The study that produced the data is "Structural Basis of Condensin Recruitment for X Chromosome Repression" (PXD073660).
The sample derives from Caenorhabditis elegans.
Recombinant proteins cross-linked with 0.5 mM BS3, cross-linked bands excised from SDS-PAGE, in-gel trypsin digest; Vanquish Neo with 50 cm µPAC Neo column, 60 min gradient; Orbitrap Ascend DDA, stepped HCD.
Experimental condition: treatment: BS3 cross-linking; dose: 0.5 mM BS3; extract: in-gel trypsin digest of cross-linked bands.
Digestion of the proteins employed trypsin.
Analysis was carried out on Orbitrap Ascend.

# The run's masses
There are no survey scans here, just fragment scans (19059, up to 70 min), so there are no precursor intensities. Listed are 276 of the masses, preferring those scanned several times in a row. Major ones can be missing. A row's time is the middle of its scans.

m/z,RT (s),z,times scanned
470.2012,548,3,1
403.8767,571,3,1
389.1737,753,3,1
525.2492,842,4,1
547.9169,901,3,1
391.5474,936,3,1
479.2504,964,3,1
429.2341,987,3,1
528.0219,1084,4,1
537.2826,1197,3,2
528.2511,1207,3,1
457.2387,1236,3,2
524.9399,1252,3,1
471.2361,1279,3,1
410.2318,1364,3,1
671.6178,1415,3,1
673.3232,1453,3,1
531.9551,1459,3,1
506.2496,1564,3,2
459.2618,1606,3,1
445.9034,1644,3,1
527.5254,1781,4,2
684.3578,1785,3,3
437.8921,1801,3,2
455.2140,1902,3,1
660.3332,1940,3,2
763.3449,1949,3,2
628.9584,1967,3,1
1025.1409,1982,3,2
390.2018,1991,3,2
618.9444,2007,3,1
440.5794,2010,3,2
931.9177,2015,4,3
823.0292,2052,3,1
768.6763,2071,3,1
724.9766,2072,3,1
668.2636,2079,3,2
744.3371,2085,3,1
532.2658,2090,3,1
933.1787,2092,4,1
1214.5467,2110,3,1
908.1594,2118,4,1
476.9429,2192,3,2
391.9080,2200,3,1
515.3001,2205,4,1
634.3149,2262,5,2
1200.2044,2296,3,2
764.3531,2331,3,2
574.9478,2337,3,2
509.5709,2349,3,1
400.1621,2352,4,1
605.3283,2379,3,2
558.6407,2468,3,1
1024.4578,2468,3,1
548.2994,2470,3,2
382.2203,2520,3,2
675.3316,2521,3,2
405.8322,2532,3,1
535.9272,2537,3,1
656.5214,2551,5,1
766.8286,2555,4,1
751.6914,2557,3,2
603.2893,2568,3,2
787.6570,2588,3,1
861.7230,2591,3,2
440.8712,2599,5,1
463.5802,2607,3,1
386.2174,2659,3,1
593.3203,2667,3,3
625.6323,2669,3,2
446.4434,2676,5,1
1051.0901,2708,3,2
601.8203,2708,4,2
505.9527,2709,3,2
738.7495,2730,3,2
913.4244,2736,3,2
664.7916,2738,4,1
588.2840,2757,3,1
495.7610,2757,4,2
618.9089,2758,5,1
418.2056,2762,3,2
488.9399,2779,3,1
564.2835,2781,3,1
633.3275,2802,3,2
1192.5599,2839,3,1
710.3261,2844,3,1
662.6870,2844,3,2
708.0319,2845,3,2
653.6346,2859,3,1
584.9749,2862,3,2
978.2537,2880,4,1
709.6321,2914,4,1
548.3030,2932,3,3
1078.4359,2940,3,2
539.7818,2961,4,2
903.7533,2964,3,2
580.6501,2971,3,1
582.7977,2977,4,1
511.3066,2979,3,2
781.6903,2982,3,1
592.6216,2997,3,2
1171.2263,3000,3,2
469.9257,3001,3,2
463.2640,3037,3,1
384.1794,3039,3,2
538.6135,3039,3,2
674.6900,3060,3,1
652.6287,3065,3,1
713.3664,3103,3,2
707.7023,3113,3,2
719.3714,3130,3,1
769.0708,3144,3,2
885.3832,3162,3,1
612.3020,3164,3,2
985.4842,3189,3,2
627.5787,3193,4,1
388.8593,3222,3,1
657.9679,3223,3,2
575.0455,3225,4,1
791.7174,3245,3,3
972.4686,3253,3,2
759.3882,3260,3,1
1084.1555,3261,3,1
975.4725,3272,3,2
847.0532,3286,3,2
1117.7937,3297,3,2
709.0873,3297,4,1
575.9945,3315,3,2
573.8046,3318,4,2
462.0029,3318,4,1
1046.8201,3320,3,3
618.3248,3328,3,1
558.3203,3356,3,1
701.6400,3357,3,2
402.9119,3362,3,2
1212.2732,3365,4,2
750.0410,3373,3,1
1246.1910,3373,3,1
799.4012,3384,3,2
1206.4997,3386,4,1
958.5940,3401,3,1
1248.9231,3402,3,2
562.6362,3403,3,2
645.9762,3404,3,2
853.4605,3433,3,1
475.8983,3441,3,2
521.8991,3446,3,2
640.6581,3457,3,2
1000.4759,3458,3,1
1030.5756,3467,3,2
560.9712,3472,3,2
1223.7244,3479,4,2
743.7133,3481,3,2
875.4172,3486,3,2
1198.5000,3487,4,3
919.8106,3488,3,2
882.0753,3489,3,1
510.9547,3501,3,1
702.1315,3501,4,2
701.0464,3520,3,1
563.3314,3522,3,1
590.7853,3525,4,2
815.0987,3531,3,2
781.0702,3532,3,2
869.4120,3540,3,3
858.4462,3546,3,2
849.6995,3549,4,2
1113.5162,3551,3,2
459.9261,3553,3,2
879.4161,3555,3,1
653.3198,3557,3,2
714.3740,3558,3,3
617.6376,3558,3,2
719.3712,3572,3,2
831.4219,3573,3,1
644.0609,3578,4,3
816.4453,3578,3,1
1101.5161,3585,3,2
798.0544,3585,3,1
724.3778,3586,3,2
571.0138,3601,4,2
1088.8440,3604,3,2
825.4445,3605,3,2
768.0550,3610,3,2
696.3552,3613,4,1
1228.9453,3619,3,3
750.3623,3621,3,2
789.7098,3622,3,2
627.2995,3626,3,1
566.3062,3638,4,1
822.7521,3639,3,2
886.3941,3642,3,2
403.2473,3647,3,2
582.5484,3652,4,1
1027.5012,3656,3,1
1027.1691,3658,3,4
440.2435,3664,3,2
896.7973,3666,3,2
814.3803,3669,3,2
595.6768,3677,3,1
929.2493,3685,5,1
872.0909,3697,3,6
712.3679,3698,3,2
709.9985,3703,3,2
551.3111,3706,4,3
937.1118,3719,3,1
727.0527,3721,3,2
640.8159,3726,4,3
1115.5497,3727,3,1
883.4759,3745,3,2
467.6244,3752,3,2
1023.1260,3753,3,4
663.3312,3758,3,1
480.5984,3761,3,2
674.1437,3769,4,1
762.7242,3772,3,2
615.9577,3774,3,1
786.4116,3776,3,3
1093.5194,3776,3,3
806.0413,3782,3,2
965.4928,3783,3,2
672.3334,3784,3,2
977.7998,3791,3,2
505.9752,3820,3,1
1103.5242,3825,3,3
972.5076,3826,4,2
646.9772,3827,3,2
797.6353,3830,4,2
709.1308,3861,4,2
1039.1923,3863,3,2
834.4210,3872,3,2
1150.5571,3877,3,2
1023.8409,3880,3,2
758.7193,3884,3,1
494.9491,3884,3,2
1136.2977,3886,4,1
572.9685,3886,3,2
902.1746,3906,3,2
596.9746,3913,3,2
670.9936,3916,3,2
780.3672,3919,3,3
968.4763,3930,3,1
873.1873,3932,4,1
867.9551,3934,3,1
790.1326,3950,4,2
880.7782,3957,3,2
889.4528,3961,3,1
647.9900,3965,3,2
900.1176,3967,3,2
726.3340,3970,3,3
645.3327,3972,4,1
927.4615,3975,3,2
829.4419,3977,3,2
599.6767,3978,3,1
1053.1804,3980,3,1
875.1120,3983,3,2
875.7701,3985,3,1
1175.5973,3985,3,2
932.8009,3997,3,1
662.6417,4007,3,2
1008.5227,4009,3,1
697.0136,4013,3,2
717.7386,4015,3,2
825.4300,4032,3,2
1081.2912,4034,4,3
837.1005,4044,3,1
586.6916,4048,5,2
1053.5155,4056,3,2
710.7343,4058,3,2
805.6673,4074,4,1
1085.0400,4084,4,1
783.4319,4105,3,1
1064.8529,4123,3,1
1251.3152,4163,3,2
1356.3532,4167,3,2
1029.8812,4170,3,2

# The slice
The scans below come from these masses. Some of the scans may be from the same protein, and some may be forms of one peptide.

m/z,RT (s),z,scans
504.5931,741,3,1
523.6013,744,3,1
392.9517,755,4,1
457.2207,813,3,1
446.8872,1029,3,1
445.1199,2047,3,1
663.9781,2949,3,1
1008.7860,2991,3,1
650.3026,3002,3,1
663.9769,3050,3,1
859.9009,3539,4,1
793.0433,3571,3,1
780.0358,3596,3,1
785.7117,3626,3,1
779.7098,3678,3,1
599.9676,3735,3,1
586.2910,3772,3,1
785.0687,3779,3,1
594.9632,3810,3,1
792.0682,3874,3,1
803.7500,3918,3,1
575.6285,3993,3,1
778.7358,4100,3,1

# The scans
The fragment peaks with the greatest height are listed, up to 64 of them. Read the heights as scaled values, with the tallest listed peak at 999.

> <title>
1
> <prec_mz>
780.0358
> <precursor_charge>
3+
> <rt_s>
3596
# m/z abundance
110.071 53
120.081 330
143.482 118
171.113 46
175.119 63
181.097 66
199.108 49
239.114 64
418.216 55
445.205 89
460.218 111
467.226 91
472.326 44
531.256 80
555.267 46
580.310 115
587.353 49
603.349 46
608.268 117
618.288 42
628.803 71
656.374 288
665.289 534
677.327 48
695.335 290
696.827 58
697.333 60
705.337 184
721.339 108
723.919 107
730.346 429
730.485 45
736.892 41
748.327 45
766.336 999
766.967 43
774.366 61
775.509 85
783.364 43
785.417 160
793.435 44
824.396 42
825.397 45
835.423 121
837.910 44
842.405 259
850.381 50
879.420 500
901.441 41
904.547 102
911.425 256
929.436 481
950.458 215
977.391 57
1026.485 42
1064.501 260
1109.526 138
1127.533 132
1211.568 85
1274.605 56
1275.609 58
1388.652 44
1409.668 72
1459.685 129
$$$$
Peaks accounted for:
y8 766.336
y7 665.289
y9 879.420
b8 929.436
b13++ 730.346
immonium F 120.081
b6 695.335
y11 1064.501
b7 842.405
b8-H2O 911.425
y10 950.458
y14++ 705.337
b10-H2O 1109.526
b10 1127.533
b13 1459.685
y6 608.268
b5 580.310
internal-PTFN 460.218
b13-H2O++ 721.339
b4 467.226
y5 445.205
y12 1211.568
internal-PTFNA 531.256
y14 1409.668
b11-H2O++ 628.803
internal-PT-H2O 181.097
b2 239.114
p-NH3+++ 774.366
y14-NH3++ M+1 697.333
y14-NH3++ 696.827
b11 M+1 1275.609
b11 1274.605
immonium H 110.071
internal-PT 199.108
b6-H2O 677.327
b10-H2O++ 555.267
internal-PT-CO 171.113
y8-H2O 748.327
b12 1388.652
b9 1026.485
b7-H2O 824.396
a8 901.441
Possible sequences: {"HTDILDFSPTFNAITGYN(-nh3)GSGK": "likely, 70%", "anything else": "long shot, 30%"}
Protein: Mitotic chromosome and X-chromosome-associated protein mix-1 (mix-1, Q09591), if the peptide is right

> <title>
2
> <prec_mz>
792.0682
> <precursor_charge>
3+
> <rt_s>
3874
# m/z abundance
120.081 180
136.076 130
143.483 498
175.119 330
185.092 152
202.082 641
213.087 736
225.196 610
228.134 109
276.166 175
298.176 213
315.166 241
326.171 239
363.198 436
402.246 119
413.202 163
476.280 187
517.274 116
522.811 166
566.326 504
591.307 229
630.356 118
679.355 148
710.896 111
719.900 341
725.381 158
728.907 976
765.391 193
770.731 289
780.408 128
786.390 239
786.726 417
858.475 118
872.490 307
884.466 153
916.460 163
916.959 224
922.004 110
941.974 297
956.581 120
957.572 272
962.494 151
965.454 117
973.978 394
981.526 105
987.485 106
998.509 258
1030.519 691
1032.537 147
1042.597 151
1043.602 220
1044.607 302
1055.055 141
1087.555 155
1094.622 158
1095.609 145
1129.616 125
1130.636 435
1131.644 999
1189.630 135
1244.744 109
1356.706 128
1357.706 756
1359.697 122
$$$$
Peaks accounted for:
y17++ 1030.519
b2 202.082
p-NH3+++ M+1 786.726
y16++ 973.978
y1 175.119
y7 872.490
y16-CH4SO++ 941.974
p-CH4SO+++ 770.731
b3 315.166
p-NH3+++ 786.390
immonium F 120.081
y9 1042.597
y10 1189.630
y3 402.246
y5 630.356
y16-NH3++ 965.454
y4 517.274
Possible sequences: {"SNILDSIC(cam)FIM(ox)GINKLDNIR with a sodium ion in place of a proton (+21.982 Da); the site is not settled": "very likely, 90%"}
Protein: Mitotic chromosome and X-chromosome-associated protein mix-1 (mix-1, Q09591)

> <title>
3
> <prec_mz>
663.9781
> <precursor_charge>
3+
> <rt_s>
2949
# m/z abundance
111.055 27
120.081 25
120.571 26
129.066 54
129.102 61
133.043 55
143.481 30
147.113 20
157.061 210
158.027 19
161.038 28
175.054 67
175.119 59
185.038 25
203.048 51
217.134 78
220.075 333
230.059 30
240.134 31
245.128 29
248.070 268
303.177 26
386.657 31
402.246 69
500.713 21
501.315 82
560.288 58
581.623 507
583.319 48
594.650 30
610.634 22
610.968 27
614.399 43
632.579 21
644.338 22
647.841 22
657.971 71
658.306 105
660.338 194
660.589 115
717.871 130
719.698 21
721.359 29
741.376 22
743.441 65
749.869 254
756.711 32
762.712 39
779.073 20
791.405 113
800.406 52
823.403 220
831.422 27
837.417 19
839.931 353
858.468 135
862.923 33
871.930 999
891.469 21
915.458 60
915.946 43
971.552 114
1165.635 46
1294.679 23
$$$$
Peaks accounted for:
y14++ 871.930
y14+++ 581.623
y14-CH4SO++ 839.931
a2 220.075
b2 248.070
y12++ 749.869
y13++ 823.403
y7 858.468
y12-CH4SO++ 717.871
y8 971.552
y13-CH4SO++ 791.405
p-NH3+++ 658.306
y4 501.315
internal-PF-CO 217.134
p-H2O+++ 657.971
y3 402.246
y6 743.441
y1 175.119
a1 133.043
y9++ 583.319
y9 1165.635
y5 614.399
y14-H2O++ 862.923
b2-H2O 230.059
internal-PF 245.128
y11++ 721.359
y15+++ M+1 610.968
y2 303.177
immonium F 120.081
y10 1294.679
y10++ 647.841
y15+++ 610.634
Possible sequences: {"C(cam)SPFGM(ox)EH(cam)LDEIVVQR": "very likely, 90%"}
Protein: Mitotic chromosome and X-chromosome-associated protein mix-1 (mix-1, Q09591)

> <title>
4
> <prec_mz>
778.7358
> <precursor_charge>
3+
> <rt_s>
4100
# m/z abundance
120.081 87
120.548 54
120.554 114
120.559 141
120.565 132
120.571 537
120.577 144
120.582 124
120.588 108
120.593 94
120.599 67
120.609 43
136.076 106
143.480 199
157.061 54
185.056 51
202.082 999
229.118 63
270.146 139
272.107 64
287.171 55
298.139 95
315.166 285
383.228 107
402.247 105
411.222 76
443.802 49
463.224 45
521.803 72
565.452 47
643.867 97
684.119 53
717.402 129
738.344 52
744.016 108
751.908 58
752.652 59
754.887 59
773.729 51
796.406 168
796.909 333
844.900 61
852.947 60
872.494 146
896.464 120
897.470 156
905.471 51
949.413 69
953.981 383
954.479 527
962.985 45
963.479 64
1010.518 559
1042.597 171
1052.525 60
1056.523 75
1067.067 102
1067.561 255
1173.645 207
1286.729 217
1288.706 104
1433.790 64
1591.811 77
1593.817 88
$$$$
Peaks accounted for: no ion series assigned
Possible sequences: unassigned

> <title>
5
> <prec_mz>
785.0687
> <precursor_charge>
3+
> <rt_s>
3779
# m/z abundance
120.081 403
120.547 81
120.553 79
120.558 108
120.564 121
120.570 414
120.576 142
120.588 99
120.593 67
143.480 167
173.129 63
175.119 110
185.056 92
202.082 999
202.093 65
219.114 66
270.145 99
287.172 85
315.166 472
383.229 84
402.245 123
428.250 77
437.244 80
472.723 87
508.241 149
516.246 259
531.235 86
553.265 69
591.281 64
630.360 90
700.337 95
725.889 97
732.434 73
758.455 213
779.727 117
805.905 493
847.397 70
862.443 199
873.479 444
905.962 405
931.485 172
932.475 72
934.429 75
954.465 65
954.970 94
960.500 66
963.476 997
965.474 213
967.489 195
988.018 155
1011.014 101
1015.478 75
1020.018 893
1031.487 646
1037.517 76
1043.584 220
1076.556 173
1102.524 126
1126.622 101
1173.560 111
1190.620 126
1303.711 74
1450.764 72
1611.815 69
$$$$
Against scan 2, this peptide measures about 21.00 Da lighter. Recurring here: that scan's b2, b3, y1, y3 and y5. Moved by the same mass, divided by the ion's charge: scan 2's y16++ to 963.476, y17++ to 1020.018.
Peaks accounted for:
b2 202.082
y16++ 963.476
y17++ 1020.018
y13++ 805.905
b3 315.166
y7 873.479
y15++ 905.962
immonium F 120.081
y9 1043.584
y6 758.455
y14++ 862.443
y18++ 1076.556
y17-CH4SO++ 988.018
y10 1190.620
y3 402.245
y1 175.119
y17-H2O++ 1011.014
y10-CH4SO 1126.622
y12++ 725.889
y16-NH3++ 954.970
b2-NH3 185.056
y5 630.360
a3 287.172
y7++ 437.244
b4 428.250
y11 1303.711
y12 1450.764
y16-H2O++ 954.465
Possible sequences: {"SNILDSIC(cam)FIM(ox)GIN(deam)KLDNIR": "near certain, 99%"}
Protein: Mitotic chromosome and X-chromosome-associated protein mix-1 (mix-1, Q09591)

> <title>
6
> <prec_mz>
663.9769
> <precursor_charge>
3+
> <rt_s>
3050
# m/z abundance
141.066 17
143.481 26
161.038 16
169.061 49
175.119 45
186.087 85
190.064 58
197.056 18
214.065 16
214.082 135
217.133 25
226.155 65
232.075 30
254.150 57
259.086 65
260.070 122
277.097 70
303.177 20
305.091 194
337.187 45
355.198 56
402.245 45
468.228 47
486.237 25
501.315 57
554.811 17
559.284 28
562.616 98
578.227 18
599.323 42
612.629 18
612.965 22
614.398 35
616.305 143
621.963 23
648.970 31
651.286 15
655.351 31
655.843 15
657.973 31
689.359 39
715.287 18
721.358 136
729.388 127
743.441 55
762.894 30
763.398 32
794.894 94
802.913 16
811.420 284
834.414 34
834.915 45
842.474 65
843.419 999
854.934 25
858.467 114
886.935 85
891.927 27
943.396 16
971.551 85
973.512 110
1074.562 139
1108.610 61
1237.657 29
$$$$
Same precursor as scan 3, but 2 min later. A modification may sit on another residue here, which would move the fragments between the two sites. Recurring here: scan 3's y1, y2, y3, y4, y5, y6, y7 and y8.
Peaks accounted for:
y14++ 843.419
y14-CH4SO++ 811.420
b2 305.091
y12++ 721.358
y7 858.467
y14+++ 562.616
y13++ 794.894
y8 971.551
y15++ 886.935
a2 277.097
y9 1108.610
a1 190.064
y4 501.315
y6 743.441
y3 402.245
y14-H2O++ M+1 834.915
y1 175.119
y12-CH4SO++ 689.359
y5 614.398
y14-H2O++ 834.414
y13-CH4SO++ M+1 763.398
p-H2O+++ 657.973
y13-CH4SO++ 762.894
y10 1237.657
y15-CH4SO++ 854.934
y2 303.177
internal-PFGM(ox)E 578.227
internal-PFGM(ox)EH 715.287
y9++ 554.811
Possible sequences: {"(cam)-C(cam)SPFGM(ox)EHLDEIVVQR": "likely, 75%", "anything else": "long shot, 25%"}
Protein: Mitotic chromosome and X-chromosome-associated protein mix-1 (mix-1, Q09591), if the peptide is right

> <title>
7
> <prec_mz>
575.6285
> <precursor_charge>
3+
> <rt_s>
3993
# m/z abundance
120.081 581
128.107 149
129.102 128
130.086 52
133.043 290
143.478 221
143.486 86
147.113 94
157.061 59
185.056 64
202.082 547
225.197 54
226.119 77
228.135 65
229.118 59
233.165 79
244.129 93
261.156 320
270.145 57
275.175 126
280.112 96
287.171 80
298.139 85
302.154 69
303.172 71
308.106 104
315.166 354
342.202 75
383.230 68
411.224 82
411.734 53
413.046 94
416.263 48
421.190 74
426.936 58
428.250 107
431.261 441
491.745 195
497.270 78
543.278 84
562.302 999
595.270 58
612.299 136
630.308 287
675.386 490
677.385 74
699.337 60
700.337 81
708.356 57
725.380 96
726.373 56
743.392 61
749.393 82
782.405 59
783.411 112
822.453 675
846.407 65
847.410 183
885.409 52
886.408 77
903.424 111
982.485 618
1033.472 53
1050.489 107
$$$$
Relative to scan 5, the neutral mass is about 628.32 Da lighter. Recurring here: scan 5's b2, b3 and b4. Shifted by that mass, divided by the ion's charge: that scan's y10 to 562.302 (y5 here), y11 to 675.386 (y6 here), y12 to 822.453 (y7 here), y12++ to 411.734 (y7++ here), y13++ to 491.745 (y8++ here).
Peaks accounted for:
y5 562.302
y7 822.453
y8 982.485
immonium F 120.081
b2 202.082
y6 675.386
y4 431.261
b3 315.166
y2 261.156
immonium C(cam) 133.043
b6 630.308
y8++ 491.745
b6-H2O 612.299
y1-H2O 129.102
b8 903.424
b4 428.250
b9 1050.489
internal-C(cam)F 308.106
internal-C(cam)F-CO 280.112
b7-H2O 725.380
y1 147.113
y2-NH3 244.129
b3-NH3 298.139
b5 543.278
b4-NH3 411.224
a3 287.171
internal-ILD 342.202
internal-IC(cam)F 421.190
internal-IMG 302.154
internal-NI 228.135
b2-NH3 185.056
b7 743.392
internal-LD 229.118
b7-NH3 726.373
y7++ 411.734
b9-NH3 1033.472
y1-NH3 130.086
b8-H2O 885.409
Possible sequences: {"SNILDSIC(cam)FIMGINK": "near certain, 99%"}
Protein: Mitotic chromosome and X-chromosome-associated protein mix-1 (mix-1, Q09591)

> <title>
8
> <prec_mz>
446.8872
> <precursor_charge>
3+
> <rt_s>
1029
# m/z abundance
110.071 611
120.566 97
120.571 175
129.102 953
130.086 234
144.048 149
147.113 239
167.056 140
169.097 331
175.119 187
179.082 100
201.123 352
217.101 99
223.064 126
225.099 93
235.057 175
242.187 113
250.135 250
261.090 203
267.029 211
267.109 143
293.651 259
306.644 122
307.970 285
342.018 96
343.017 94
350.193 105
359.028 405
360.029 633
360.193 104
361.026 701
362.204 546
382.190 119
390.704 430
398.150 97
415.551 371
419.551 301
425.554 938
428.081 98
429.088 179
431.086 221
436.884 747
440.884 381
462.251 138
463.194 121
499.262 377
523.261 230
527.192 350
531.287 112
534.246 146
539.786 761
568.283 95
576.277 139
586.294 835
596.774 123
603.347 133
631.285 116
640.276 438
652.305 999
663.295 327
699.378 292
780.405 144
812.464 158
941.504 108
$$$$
Peaks accounted for:
y1-H2O 129.102
p-CH4SO+++ 425.554
y6 586.294
y10++ 539.786
immonium H 110.071
y4 362.204
b5 640.276
p-H2O+++ 440.884
y5 499.262
b4 527.192
y7 699.378
y6++ 293.651
y5++ 250.135
y1 147.113
y1-NH3 130.086
b2 261.090
y8 812.464
b5-CH4SO 576.277
y9-H2O++ 462.251
b11++ 596.774
b4-CH4SO 463.194
y9 941.504
y7++ 350.193
y10+++ 360.193
b3 398.150
y6-H2O 568.283
Possible sequences: {"(+26)-SM(ox)HELISHGGTK": "very likely, 85%", "anything else": "long shot, 15%"}
Protein: Mitotic chromosome and X-chromosome-associated protein mix-1 (mix-1, Q09591)

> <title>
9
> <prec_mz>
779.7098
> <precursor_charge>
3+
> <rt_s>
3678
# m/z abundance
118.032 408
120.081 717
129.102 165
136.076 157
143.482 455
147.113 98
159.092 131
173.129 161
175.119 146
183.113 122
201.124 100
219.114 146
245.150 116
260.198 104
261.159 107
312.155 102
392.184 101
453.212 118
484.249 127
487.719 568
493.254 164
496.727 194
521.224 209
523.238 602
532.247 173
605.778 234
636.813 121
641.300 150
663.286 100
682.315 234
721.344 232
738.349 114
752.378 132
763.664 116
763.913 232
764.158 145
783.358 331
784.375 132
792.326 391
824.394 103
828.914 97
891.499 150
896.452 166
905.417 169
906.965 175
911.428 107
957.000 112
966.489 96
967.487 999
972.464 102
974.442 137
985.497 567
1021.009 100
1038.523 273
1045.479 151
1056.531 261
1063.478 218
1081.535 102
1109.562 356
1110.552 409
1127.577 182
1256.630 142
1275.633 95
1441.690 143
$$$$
Peaks accounted for:
y10 967.487
immonium F 120.081
y8 783.358
y7 682.315
b13++ 721.344
y9 896.452
y1-H2O 129.102
immonium Y 136.076
b13 1441.690
y10++ 484.249
b8 911.428
b7 824.394
y11 1081.535
internal-T(-h2o)DI 312.155
y8++ 392.184
y1 147.113
Possible sequences: {"HT(-h2o)DILDFSPTFNAITGYNGSGK": "long shot, 15%", "HTD(-h2o)ILDFSPTFNAITGYNGSGK": "long shot, 10%", "HTDILD(-h2o)FSPTFNAITGYNGSGK": "long shot, 5%", "anything else": "likely, 70%"}
Too few site-determining ions to place the modification firmly.
Protein: Mitotic chromosome and X-chromosome-associated protein mix-1 (mix-1, Q09591), if the peptide is right

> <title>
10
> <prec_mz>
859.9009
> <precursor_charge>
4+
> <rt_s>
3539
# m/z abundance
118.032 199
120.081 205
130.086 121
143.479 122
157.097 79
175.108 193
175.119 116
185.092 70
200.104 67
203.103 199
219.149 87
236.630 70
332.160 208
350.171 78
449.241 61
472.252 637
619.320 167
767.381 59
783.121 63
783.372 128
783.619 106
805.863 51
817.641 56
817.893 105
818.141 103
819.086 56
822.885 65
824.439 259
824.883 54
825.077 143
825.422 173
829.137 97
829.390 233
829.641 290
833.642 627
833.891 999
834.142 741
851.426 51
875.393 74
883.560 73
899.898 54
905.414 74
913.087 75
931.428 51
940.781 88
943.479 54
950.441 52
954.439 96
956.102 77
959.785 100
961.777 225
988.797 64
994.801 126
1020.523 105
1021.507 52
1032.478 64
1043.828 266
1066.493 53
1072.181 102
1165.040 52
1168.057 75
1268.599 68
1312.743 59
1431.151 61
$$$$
Peaks accounted for: no ion series assigned
Possible sequences: unidentified

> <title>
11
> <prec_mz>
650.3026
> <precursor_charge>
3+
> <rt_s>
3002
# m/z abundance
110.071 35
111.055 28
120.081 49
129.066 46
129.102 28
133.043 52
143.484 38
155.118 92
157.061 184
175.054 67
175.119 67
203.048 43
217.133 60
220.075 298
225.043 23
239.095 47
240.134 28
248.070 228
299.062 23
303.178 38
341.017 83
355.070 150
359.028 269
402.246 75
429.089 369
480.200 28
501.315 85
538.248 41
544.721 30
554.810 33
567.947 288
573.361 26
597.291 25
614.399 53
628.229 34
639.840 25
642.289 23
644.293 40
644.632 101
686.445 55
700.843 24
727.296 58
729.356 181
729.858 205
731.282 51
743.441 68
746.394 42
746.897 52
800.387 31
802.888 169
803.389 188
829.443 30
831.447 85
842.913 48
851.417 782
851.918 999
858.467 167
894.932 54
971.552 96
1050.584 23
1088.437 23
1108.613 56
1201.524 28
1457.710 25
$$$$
Compared with scan 3, this peptide measures about 41.03 Da lighter. Shared peaks include that scan's y1, y2, y3, y4, y5, y6, y7 and y8. Shifted by that mass, divided by the ion's charge: scan 3's y11++ to 700.843, y12++ to 729.356, y13++ to 802.888, y14++ to 851.417, y14+++ to 567.947.
Peaks accounted for:
y14++ M+1 851.918
y14++ 851.417
a2 220.075
y14+++ 567.947
b2 248.070
y12++ M+1 729.858
y13++ M+1 803.389
y12++ 729.356
y13++ 802.888
y7 858.467
p-NH3+++ 644.632
y8 971.552
y4 501.315
y3 402.246
y6 743.441
y1 175.119
y9 1108.613
y15++ 894.932
y5 614.399
a1 133.043
internal-PFGM(diox)EH 731.282
immonium F 120.081
p-H2O+++ 644.293
y2 303.178
immonium H 110.071
y9++ 554.810
y12 1457.710
y11++ 700.843
Possible sequences: {"C(cam)SPFGM(diox)EHLDEIVVQR": "very likely, 90%"}
Protein: Mitotic chromosome and X-chromosome-associated protein mix-1 (mix-1, Q09591)

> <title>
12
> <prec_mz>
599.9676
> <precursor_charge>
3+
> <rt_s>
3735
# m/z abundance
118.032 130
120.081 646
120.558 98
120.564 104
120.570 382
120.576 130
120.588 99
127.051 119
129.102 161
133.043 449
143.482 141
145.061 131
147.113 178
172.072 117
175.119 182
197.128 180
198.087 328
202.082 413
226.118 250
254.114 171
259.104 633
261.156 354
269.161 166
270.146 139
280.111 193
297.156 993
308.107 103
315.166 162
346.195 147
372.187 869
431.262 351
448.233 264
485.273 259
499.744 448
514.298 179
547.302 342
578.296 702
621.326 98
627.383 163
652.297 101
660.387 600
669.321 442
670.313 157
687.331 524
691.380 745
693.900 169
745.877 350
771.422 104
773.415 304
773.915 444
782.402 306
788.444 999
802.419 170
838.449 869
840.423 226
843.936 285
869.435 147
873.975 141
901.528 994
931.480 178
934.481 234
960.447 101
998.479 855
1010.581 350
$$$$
Compared with scan 7, this peptide measures about 73.02 Da heavier. The peaks in common include that scan's y1, y2 and y4.
Peaks accounted for:
y7 838.449
b3 372.187
y8 998.479
y6 691.380
y5 578.296
immonium F 120.081
b2 259.104
b6 687.331
immonium C(cam) 133.043
y8++ 499.744
b6-H2O 669.321
y2 261.156
y4 431.262
b7-H2O 782.402
b4 485.273
y8-CH4SO 934.481
internal-C(cam)F-CO 280.111
y5-CH4SO 514.298
y1 147.113
y6-CH4SO 627.383
y1-H2O 129.102
y6++ 346.195
b1 145.061
internal-C(cam)F 308.107
b8 960.447
Possible sequences: {"(cam)-SNILDSIC(cam)FIM(ox)GINK": "likely, 70%", "SNILD(cam)SIC(cam)FIM(ox)GINK": "long shot, 5%", "anything else": "long shot, 25%"}
Too few site-determining ions to place the modification firmly.
Protein: Mitotic chromosome and X-chromosome-associated protein mix-1 (mix-1, Q09591), if the peptide is right

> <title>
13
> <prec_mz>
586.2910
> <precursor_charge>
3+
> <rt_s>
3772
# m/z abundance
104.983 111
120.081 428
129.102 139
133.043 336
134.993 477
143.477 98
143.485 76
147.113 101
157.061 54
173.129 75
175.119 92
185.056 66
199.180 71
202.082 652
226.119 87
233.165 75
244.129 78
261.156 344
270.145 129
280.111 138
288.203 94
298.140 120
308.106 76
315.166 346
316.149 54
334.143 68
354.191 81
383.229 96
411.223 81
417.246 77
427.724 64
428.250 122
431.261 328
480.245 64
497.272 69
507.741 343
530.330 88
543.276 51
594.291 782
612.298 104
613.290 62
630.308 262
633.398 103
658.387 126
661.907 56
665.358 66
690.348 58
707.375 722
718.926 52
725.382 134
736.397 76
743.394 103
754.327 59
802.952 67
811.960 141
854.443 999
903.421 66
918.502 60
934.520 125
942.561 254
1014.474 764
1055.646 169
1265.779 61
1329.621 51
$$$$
Against scan 7, the neutral mass is about 31.99 Da heavier. Shared peaks include scan 7's b4, b5, b6, b7, b8, y1, y2 and y4. Shifted by that mass, divided by the ion's charge: that scan's y5 to 594.291, y6 to 707.375, y7 to 854.443, y7++ to 427.724, y8 to 1014.474.
Peaks accounted for:
y7 854.443
y5 594.291
y8 1014.474
y6 707.375
b2 202.082
immonium F 120.081
b3 315.166
y2 261.156
y8++ 507.741
immonium C(cam) 133.043
y4 431.261
b6 630.308
y1-H2O 129.102
internal-C(cam)F-CO 280.111
b7-H2O 725.382
b4 428.250
b3-NH3 298.140
b6-H2O 612.298
b7 743.394
y1 147.113
y6++ 354.191
b4-NH3 411.223
y2-NH3 244.129
internal-C(cam)F 308.106
internal-IM(diox)G 334.143
b2-NH3 185.056
b8 903.421
y7++ 427.724
y6-NH3 690.348
internal-LDS 316.149
b5 543.276
y11 1329.621
Possible sequences: {"SNILDSIC(cam)FIM(diox)GINK": "very likely, 90%"}
Protein: Mitotic chromosome and X-chromosome-associated protein mix-1 (mix-1, Q09591)

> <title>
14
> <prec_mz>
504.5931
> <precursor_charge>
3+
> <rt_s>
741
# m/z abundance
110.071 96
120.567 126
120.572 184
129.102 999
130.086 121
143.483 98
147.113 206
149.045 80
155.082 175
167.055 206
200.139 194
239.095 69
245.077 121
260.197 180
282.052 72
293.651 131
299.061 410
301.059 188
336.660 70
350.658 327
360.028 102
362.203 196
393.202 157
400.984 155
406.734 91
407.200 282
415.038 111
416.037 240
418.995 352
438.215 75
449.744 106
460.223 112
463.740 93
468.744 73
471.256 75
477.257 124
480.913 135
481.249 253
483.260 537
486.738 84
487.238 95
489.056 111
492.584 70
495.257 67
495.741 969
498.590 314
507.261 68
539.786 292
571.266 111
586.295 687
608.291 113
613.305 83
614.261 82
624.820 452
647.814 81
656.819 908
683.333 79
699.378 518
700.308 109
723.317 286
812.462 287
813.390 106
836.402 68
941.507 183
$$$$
Compared with scan 8, the neutral mass is about 173.12 Da heavier. The peaks in common include scan 8's y1, y4, y6, y6++, y7, y8, y9 and y10++. Shifted by that mass, divided by the ion's charge: that scan's b3 to 571.266 (b5 here), b4 to 700.308 (b6 here), b5 to 813.390 (b7 here), b11++ to 683.333 (b13++ here).
Peaks accounted for:
y1-H2O 129.102
y12++ 656.819
y6 586.295
p-CH4SO+++ 483.260
y7 699.378
y12-CH4SO++ 624.820
b6++ 350.658
p-H2O+++ 498.590
y10++ 539.786
y8 812.462
b7++ 407.200
y5-H2O 481.249
y1 147.113
y4 362.203
b2 200.139
y9 941.507
y13+++ 480.913
y6++ 293.651
y1-NH3 130.086
b5 571.266
b6 700.308
b7 813.390
immonium H 110.071
b8++ 463.740
y8++ 406.734
y11++ 613.305
y12-H2O++ 647.814
b13++ 683.333
y9++ 471.256
y12+++ 438.215
b9++ 507.261
Possible sequences: {"AKSM(ox)HELISHGGTK": "near certain, 99%"}
Protein: Mitotic chromosome and X-chromosome-associated protein mix-1 (mix-1, Q09591)

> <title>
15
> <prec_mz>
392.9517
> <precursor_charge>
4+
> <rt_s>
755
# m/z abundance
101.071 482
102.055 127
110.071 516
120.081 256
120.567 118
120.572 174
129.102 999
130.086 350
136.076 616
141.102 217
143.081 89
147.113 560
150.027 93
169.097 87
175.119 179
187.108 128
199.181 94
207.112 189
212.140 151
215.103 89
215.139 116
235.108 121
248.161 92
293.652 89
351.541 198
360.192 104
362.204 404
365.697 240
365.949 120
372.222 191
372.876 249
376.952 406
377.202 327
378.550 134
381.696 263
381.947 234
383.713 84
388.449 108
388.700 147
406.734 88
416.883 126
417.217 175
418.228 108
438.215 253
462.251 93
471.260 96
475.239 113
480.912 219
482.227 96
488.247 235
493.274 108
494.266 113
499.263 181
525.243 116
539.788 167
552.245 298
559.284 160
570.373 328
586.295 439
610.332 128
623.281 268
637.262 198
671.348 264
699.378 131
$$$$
Peaks accounted for:
y1-H2O 129.102
y1 147.113
immonium H 110.071
a1 101.071
y6 586.295
p-CH4SO++++ 376.952
y4 362.204
y1-NH3 130.086
p-CH4SO++++ M+1 377.202
b2-H2O++ 120.081
y12+++ 438.215
y13+++ 480.912
y5 499.263
b2-NH3++ 120.572
y10++ 539.788
p-NH3++++ 388.700
y7 699.378
immonium E 102.055
internal-HELI 493.274
p-H2O++++ 388.449
y10+++ 360.192
y9++ 471.260
y9-H2O++ 462.251
y2 248.161
y6++ 293.652
y8++ 406.734
Possible sequences: {"(cam)-AKSM(ox)HELISHGGTK": "toss-up, 45%", "AK(cam)SM(ox)HELISHGGTK": "long shot, 30%", "AKSM(ox)H(cam)ELISHGGTK": "long shot, 5%", "anything else": "long shot, 20%"}
Too few site-determining ions to place the modification firmly.
Protein: Mitotic chromosome and X-chromosome-associated protein mix-1 (mix-1, Q09591)

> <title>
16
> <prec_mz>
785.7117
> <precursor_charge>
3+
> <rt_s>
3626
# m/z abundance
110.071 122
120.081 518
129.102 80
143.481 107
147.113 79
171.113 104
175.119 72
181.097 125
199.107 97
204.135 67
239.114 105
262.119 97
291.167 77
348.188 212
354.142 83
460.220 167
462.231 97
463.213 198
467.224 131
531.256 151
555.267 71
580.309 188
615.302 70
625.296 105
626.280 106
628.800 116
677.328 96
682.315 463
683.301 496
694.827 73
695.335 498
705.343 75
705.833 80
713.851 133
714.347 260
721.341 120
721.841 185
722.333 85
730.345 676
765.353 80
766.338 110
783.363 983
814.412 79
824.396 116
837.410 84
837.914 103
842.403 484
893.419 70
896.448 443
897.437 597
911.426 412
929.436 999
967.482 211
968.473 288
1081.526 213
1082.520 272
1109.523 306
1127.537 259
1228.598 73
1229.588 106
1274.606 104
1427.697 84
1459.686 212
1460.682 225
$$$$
Peaks accounted for:
b8 929.436
y8 783.363
b13++ 730.345
immonium F 120.081
b6 695.335
b7 842.403
y7 682.315
y9 896.448
b8-H2O 911.426
y11 M+1 1082.520
b10 1127.537
b13 M+1 1460.682
y11 1081.526
y4 348.188
b13 1459.686
y10 967.482
b5 580.309
b13-H2O++ M+1 721.841
internal-PTFN 460.220
internal-PTFNA 531.256
y14++ 713.851
b4 467.224
internal-PT-H2O 181.097
immonium H 110.071
b13-H2O++ 721.341
b7-H2O 824.396
b11-H2O++ 628.800
y8-NH3 766.338
y6 625.296
b2 239.114
internal-PT-CO 171.113
b11 1274.606
b15++ M+1 837.914
internal-FN 262.119
internal-PT 199.107
y5 462.231
b6-H2O 677.328
b15++ 837.410
b3 354.142
y1-H2O 129.102
y8-H2O 765.353
y1 147.113
a7 814.412
y3 291.167
y14-NH3++ 705.343
y12 1228.598
b12++ 694.827
b10-H2O++ 555.267
y2 204.135
Possible sequences: {"HTDILDFSPTFNAITGYNGSGK": "near certain, 99%"}
Protein: Mitotic chromosome and X-chromosome-associated protein mix-1 (mix-1, Q09591)

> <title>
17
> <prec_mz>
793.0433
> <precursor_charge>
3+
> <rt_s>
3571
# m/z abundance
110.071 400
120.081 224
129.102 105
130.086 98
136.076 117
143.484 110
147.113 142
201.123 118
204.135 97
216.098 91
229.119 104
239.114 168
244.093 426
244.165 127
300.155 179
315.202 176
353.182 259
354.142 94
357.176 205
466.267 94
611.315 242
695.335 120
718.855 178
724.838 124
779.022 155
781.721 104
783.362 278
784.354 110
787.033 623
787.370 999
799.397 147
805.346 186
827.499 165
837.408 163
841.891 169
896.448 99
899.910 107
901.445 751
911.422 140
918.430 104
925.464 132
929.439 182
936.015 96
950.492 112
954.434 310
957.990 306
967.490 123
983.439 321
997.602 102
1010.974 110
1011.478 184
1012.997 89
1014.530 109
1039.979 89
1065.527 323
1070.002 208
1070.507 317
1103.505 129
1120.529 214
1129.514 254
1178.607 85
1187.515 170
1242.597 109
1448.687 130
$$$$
Peaks accounted for: no ion series assigned
Possible sequences: no confident match

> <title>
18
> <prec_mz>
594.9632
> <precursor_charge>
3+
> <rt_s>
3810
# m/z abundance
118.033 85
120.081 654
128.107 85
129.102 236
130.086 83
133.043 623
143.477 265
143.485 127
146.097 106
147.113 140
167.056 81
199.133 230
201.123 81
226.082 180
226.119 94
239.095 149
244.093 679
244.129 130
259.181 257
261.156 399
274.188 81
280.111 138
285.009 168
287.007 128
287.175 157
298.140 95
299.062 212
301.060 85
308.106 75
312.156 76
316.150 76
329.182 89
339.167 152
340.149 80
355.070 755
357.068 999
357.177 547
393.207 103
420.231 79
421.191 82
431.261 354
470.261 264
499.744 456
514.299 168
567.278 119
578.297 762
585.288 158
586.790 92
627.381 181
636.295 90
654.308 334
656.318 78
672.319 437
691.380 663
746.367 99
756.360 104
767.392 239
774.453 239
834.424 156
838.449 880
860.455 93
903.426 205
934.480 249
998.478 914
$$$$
Relative to scan 7, the neutral mass is about 58.00 Da heavier. The peaks in common include that scan's y1, y2 and y4.
Peaks accounted for:
y8 998.478
y7 838.449
y5 578.297
b2 244.093
y6 691.380
immonium F 120.081
immonium C(cam) 133.043
b3 357.177
y8++ 499.744
b6 672.319
y2 261.156
y4 431.261
b6-H2O 654.308
b4 470.261
y8-CH4SO 934.480
b7-H2O 767.392
y7-CH4SO 774.453
y1-H2O 129.102
y6-CH4SO 627.381
b2-H2O 226.082
y5-CH4SO 514.299
b5 585.288
b3-H2O 339.167
y1 147.113
internal-C(cam)F-CO 280.111
y2-NH3 244.129
b5-H2O 567.278
internal-LDS-H2O 298.140
a3 329.182
y1-NH3 130.086
internal-IC(cam)F 421.191
internal-SI 201.123
b3-NH3 340.149
internal-LDS 316.150
internal-C(cam)F 308.106
Possible sequences: {"(ac)-SNILDSIC(cam)FIM(ox)GINK": "likely, 80%", "anything else": "long shot, 20%"}
Protein: Mitotic chromosome and X-chromosome-associated protein mix-1 (mix-1, Q09591), if the peptide is right

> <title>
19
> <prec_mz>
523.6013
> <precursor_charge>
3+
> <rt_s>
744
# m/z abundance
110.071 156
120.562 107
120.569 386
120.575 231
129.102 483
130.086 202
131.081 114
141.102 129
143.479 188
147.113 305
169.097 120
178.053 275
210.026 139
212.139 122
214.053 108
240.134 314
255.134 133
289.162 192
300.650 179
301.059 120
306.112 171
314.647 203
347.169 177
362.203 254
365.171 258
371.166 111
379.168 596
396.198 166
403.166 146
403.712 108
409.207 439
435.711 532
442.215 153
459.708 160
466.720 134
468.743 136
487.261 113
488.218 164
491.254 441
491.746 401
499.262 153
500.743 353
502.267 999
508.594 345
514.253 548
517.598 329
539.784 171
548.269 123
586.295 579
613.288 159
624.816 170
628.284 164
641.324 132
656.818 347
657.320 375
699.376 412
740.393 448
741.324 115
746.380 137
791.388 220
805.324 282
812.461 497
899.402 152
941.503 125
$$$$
Peaks accounted for:
p-CH4SO+++ 502.267
b6++ 379.168
y6 586.295
b7++ 435.711
y8 812.461
y1-H2O 129.102
y11+++ 409.207
y7 699.376
b2-NH3++ 120.569
y12++ M+1 657.320
y12++ 656.818
p-H2O+++ 517.598
b2-NH3 240.134
y1 147.113
y4 362.203
b5++ 314.647
y1-NH3 130.086
y10++ 539.784
y12-CH4SO++ 624.816
b5 628.284
immonium H 110.071
y5 499.262
y9 941.503
Possible sequences: {"AK(cam)SM(ox)HELISHGGTK": "toss-up, 40%", "(cam)-AKSM(ox)HELISHGGTK": "long shot, 30%", "anything else": "long shot, 30%"}
Too few site-determining ions to place the modification firmly.
Protein: Mitotic chromosome and X-chromosome-associated protein mix-1 (mix-1, Q09591), if the peptide is right

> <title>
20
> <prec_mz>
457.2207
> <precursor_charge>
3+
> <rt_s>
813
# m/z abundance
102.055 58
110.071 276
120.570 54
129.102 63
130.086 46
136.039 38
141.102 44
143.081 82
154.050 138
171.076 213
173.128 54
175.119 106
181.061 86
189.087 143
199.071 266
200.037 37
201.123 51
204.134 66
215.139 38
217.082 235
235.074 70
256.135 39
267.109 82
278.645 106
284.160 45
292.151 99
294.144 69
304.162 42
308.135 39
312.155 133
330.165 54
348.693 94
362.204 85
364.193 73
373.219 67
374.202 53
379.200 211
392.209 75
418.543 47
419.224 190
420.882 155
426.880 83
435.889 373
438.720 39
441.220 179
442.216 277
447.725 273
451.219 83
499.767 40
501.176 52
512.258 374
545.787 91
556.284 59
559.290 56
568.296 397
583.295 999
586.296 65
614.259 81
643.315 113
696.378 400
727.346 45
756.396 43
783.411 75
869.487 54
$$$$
Peaks accounted for: no ion series assigned
Possible sequences: unassigned

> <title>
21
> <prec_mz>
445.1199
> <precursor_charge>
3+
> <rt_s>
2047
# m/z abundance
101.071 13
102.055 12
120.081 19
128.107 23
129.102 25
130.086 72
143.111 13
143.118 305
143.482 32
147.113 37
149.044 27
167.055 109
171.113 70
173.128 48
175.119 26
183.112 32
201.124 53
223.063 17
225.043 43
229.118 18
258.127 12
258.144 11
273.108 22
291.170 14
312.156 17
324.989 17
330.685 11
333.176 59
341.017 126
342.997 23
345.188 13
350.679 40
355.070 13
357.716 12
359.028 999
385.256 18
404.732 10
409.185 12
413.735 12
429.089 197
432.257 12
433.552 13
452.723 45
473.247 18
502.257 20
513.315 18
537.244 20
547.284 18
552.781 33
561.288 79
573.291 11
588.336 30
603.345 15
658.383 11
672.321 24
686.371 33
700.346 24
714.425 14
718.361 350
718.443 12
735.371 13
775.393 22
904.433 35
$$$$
Peaks accounted for: no ion series assigned
Possible sequences: none found

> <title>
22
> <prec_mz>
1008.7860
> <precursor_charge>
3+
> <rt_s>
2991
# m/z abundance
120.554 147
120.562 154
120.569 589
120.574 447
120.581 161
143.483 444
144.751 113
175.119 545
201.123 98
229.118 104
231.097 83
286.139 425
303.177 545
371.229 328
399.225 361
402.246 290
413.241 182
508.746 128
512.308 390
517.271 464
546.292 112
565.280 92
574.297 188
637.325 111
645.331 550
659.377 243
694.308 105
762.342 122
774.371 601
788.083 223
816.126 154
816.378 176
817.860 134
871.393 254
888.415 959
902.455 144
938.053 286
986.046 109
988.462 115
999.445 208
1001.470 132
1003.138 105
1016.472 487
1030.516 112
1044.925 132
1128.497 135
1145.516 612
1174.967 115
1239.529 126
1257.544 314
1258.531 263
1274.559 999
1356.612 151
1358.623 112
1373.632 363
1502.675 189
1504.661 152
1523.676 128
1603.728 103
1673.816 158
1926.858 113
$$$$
Peaks accounted for:
y10 1274.559
y7 888.415
y9 1145.516
y6 774.371
y5 645.331
y1 175.119
y2 303.177
y8 1016.472
y4 517.271
b3 286.139
b5 512.308
y11 1373.632
b4 399.225
a4 371.229
y10-NH3 1257.544
y3 402.246
y7-NH3 871.393
b6 659.377
y8-NH3 999.445
y12 1502.675
internal-ADIL 413.241
b13-H2O 1504.661
y11-NH3 1356.612
b8 902.455
y9-NH3 1128.497
y8++ 508.746
y19-NH3++ 1174.967
b9 1030.516
internal-DI 229.118
y13 1603.728
internal-DI-CO 201.123
internal-ET 231.097
Possible sequences: {"VADILFNEQM(ox)DETEVEEQNEQDVQR": "likely, 75%", "anything else": "long shot, 25%"}

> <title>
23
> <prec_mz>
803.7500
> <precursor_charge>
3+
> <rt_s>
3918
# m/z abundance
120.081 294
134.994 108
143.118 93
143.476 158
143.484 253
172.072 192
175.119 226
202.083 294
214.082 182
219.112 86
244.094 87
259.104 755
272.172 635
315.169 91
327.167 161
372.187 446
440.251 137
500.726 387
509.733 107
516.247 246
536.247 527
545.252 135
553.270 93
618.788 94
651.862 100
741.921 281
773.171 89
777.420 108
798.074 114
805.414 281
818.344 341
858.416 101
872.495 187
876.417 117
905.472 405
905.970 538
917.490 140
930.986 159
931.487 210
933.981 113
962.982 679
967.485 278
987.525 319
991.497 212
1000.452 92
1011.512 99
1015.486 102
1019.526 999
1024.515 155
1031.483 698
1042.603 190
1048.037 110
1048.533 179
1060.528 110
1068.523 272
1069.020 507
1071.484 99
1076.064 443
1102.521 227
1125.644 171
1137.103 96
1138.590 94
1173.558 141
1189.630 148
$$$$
Peaks accounted for:
y17++ 1019.526
b2 259.104
y16++ 962.982
y15++ M+1 905.970
b3 372.187
y18++ 1076.064
y15++ 905.472
y17-CH4SO++ 987.525
immonium F 120.081
y13++ 805.414
y1 175.119
y16-CH4SO++ M+1 931.487
y9 1042.603
y7 872.495
y10-CH4SO 1125.644
y16-CH4SO++ 930.986
y10 1189.630
p-NH3+++ 798.074
y11++ 651.862
Possible sequences: {"(cam)-SNILDSIC(cam)FIM(ox)GINKLDNIR": "toss-up, 45%", "anything else": "toss-up, 55%"}
Protein: Mitotic chromosome and X-chromosome-associated protein mix-1 (mix-1, Q09591), if the peptide is right

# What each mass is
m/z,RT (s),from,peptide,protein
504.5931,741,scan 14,AKSM(ox)HELISHGGTK,mix-1
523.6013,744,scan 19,AK(cam)SM(ox)HELISHGGTK (only a guess),"mix-1, if the peptide is right"
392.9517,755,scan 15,(cam)-AKSM(ox)HELISHGGTK (site uncertain),mix-1
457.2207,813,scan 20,no label,-
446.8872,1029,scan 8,(+26)-SM(ox)HELISHGGTK,mix-1
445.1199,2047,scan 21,no label,-
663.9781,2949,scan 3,C(cam)SPFGM(ox)EH(cam)LDEIVVQR,mix-1
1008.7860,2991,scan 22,VADILFNEQM(ox)DETEVEEQNEQDVQR (uncertain),-
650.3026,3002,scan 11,C(cam)SPFGM(diox)EHLDEIVVQR,mix-1
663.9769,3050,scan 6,(cam)-C(cam)SPFGM(ox)EHLDEIVVQR (uncertain),"mix-1, if the peptide is right"
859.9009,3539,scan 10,no label,-
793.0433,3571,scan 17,no label,-
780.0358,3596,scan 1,HTDILDFSPTFNAITGYN(-nh3)GSGK (uncertain),"mix-1, if the peptide is right"
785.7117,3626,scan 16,HTDILDFSPTFNAITGYNGSGK,mix-1
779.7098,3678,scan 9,HT(-h2o)DILDFSPTFNAITGYNGSGK (only a guess),"mix-1, if the peptide is right"
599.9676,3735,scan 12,(cam)-SNILDSIC(cam)FIM(ox)GINK (uncertain),"mix-1, if the peptide is right"
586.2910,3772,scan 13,SNILDSIC(cam)FIM(diox)GINK,mix-1
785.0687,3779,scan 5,SNILDSIC(cam)FIM(ox)GIN(deam)KLDNIR,mix-1
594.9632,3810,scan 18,(ac)-SNILDSIC(cam)FIM(ox)GINK (uncertain),"mix-1, if the peptide is right"
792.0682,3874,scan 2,"SNILDSIC(cam)FIM(ox)GINKLDNIR plus a sodium ion in place of a proton (+21.982 Da), site not determined",mix-1
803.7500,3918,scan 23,(cam)-SNILDSIC(cam)FIM(ox)GINKLDNIR (only a guess),"mix-1, if the peptide is right"
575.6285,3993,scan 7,SNILDSIC(cam)FIMGINK,mix-1
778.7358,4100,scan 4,no label,-

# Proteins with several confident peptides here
- Scans 2, 3, 5, 7, 8, 11, 13, 14, 15 and 16: 6 peptides of Mitotic chromosome and X-chromosome-associated protein mix-1 (mix-1, Q09591). These scans cover residues 17-72 and 86-101 of its 1244 residues. Scans 1, 6, 9, 12, 18, 19 and 23 may belong here too.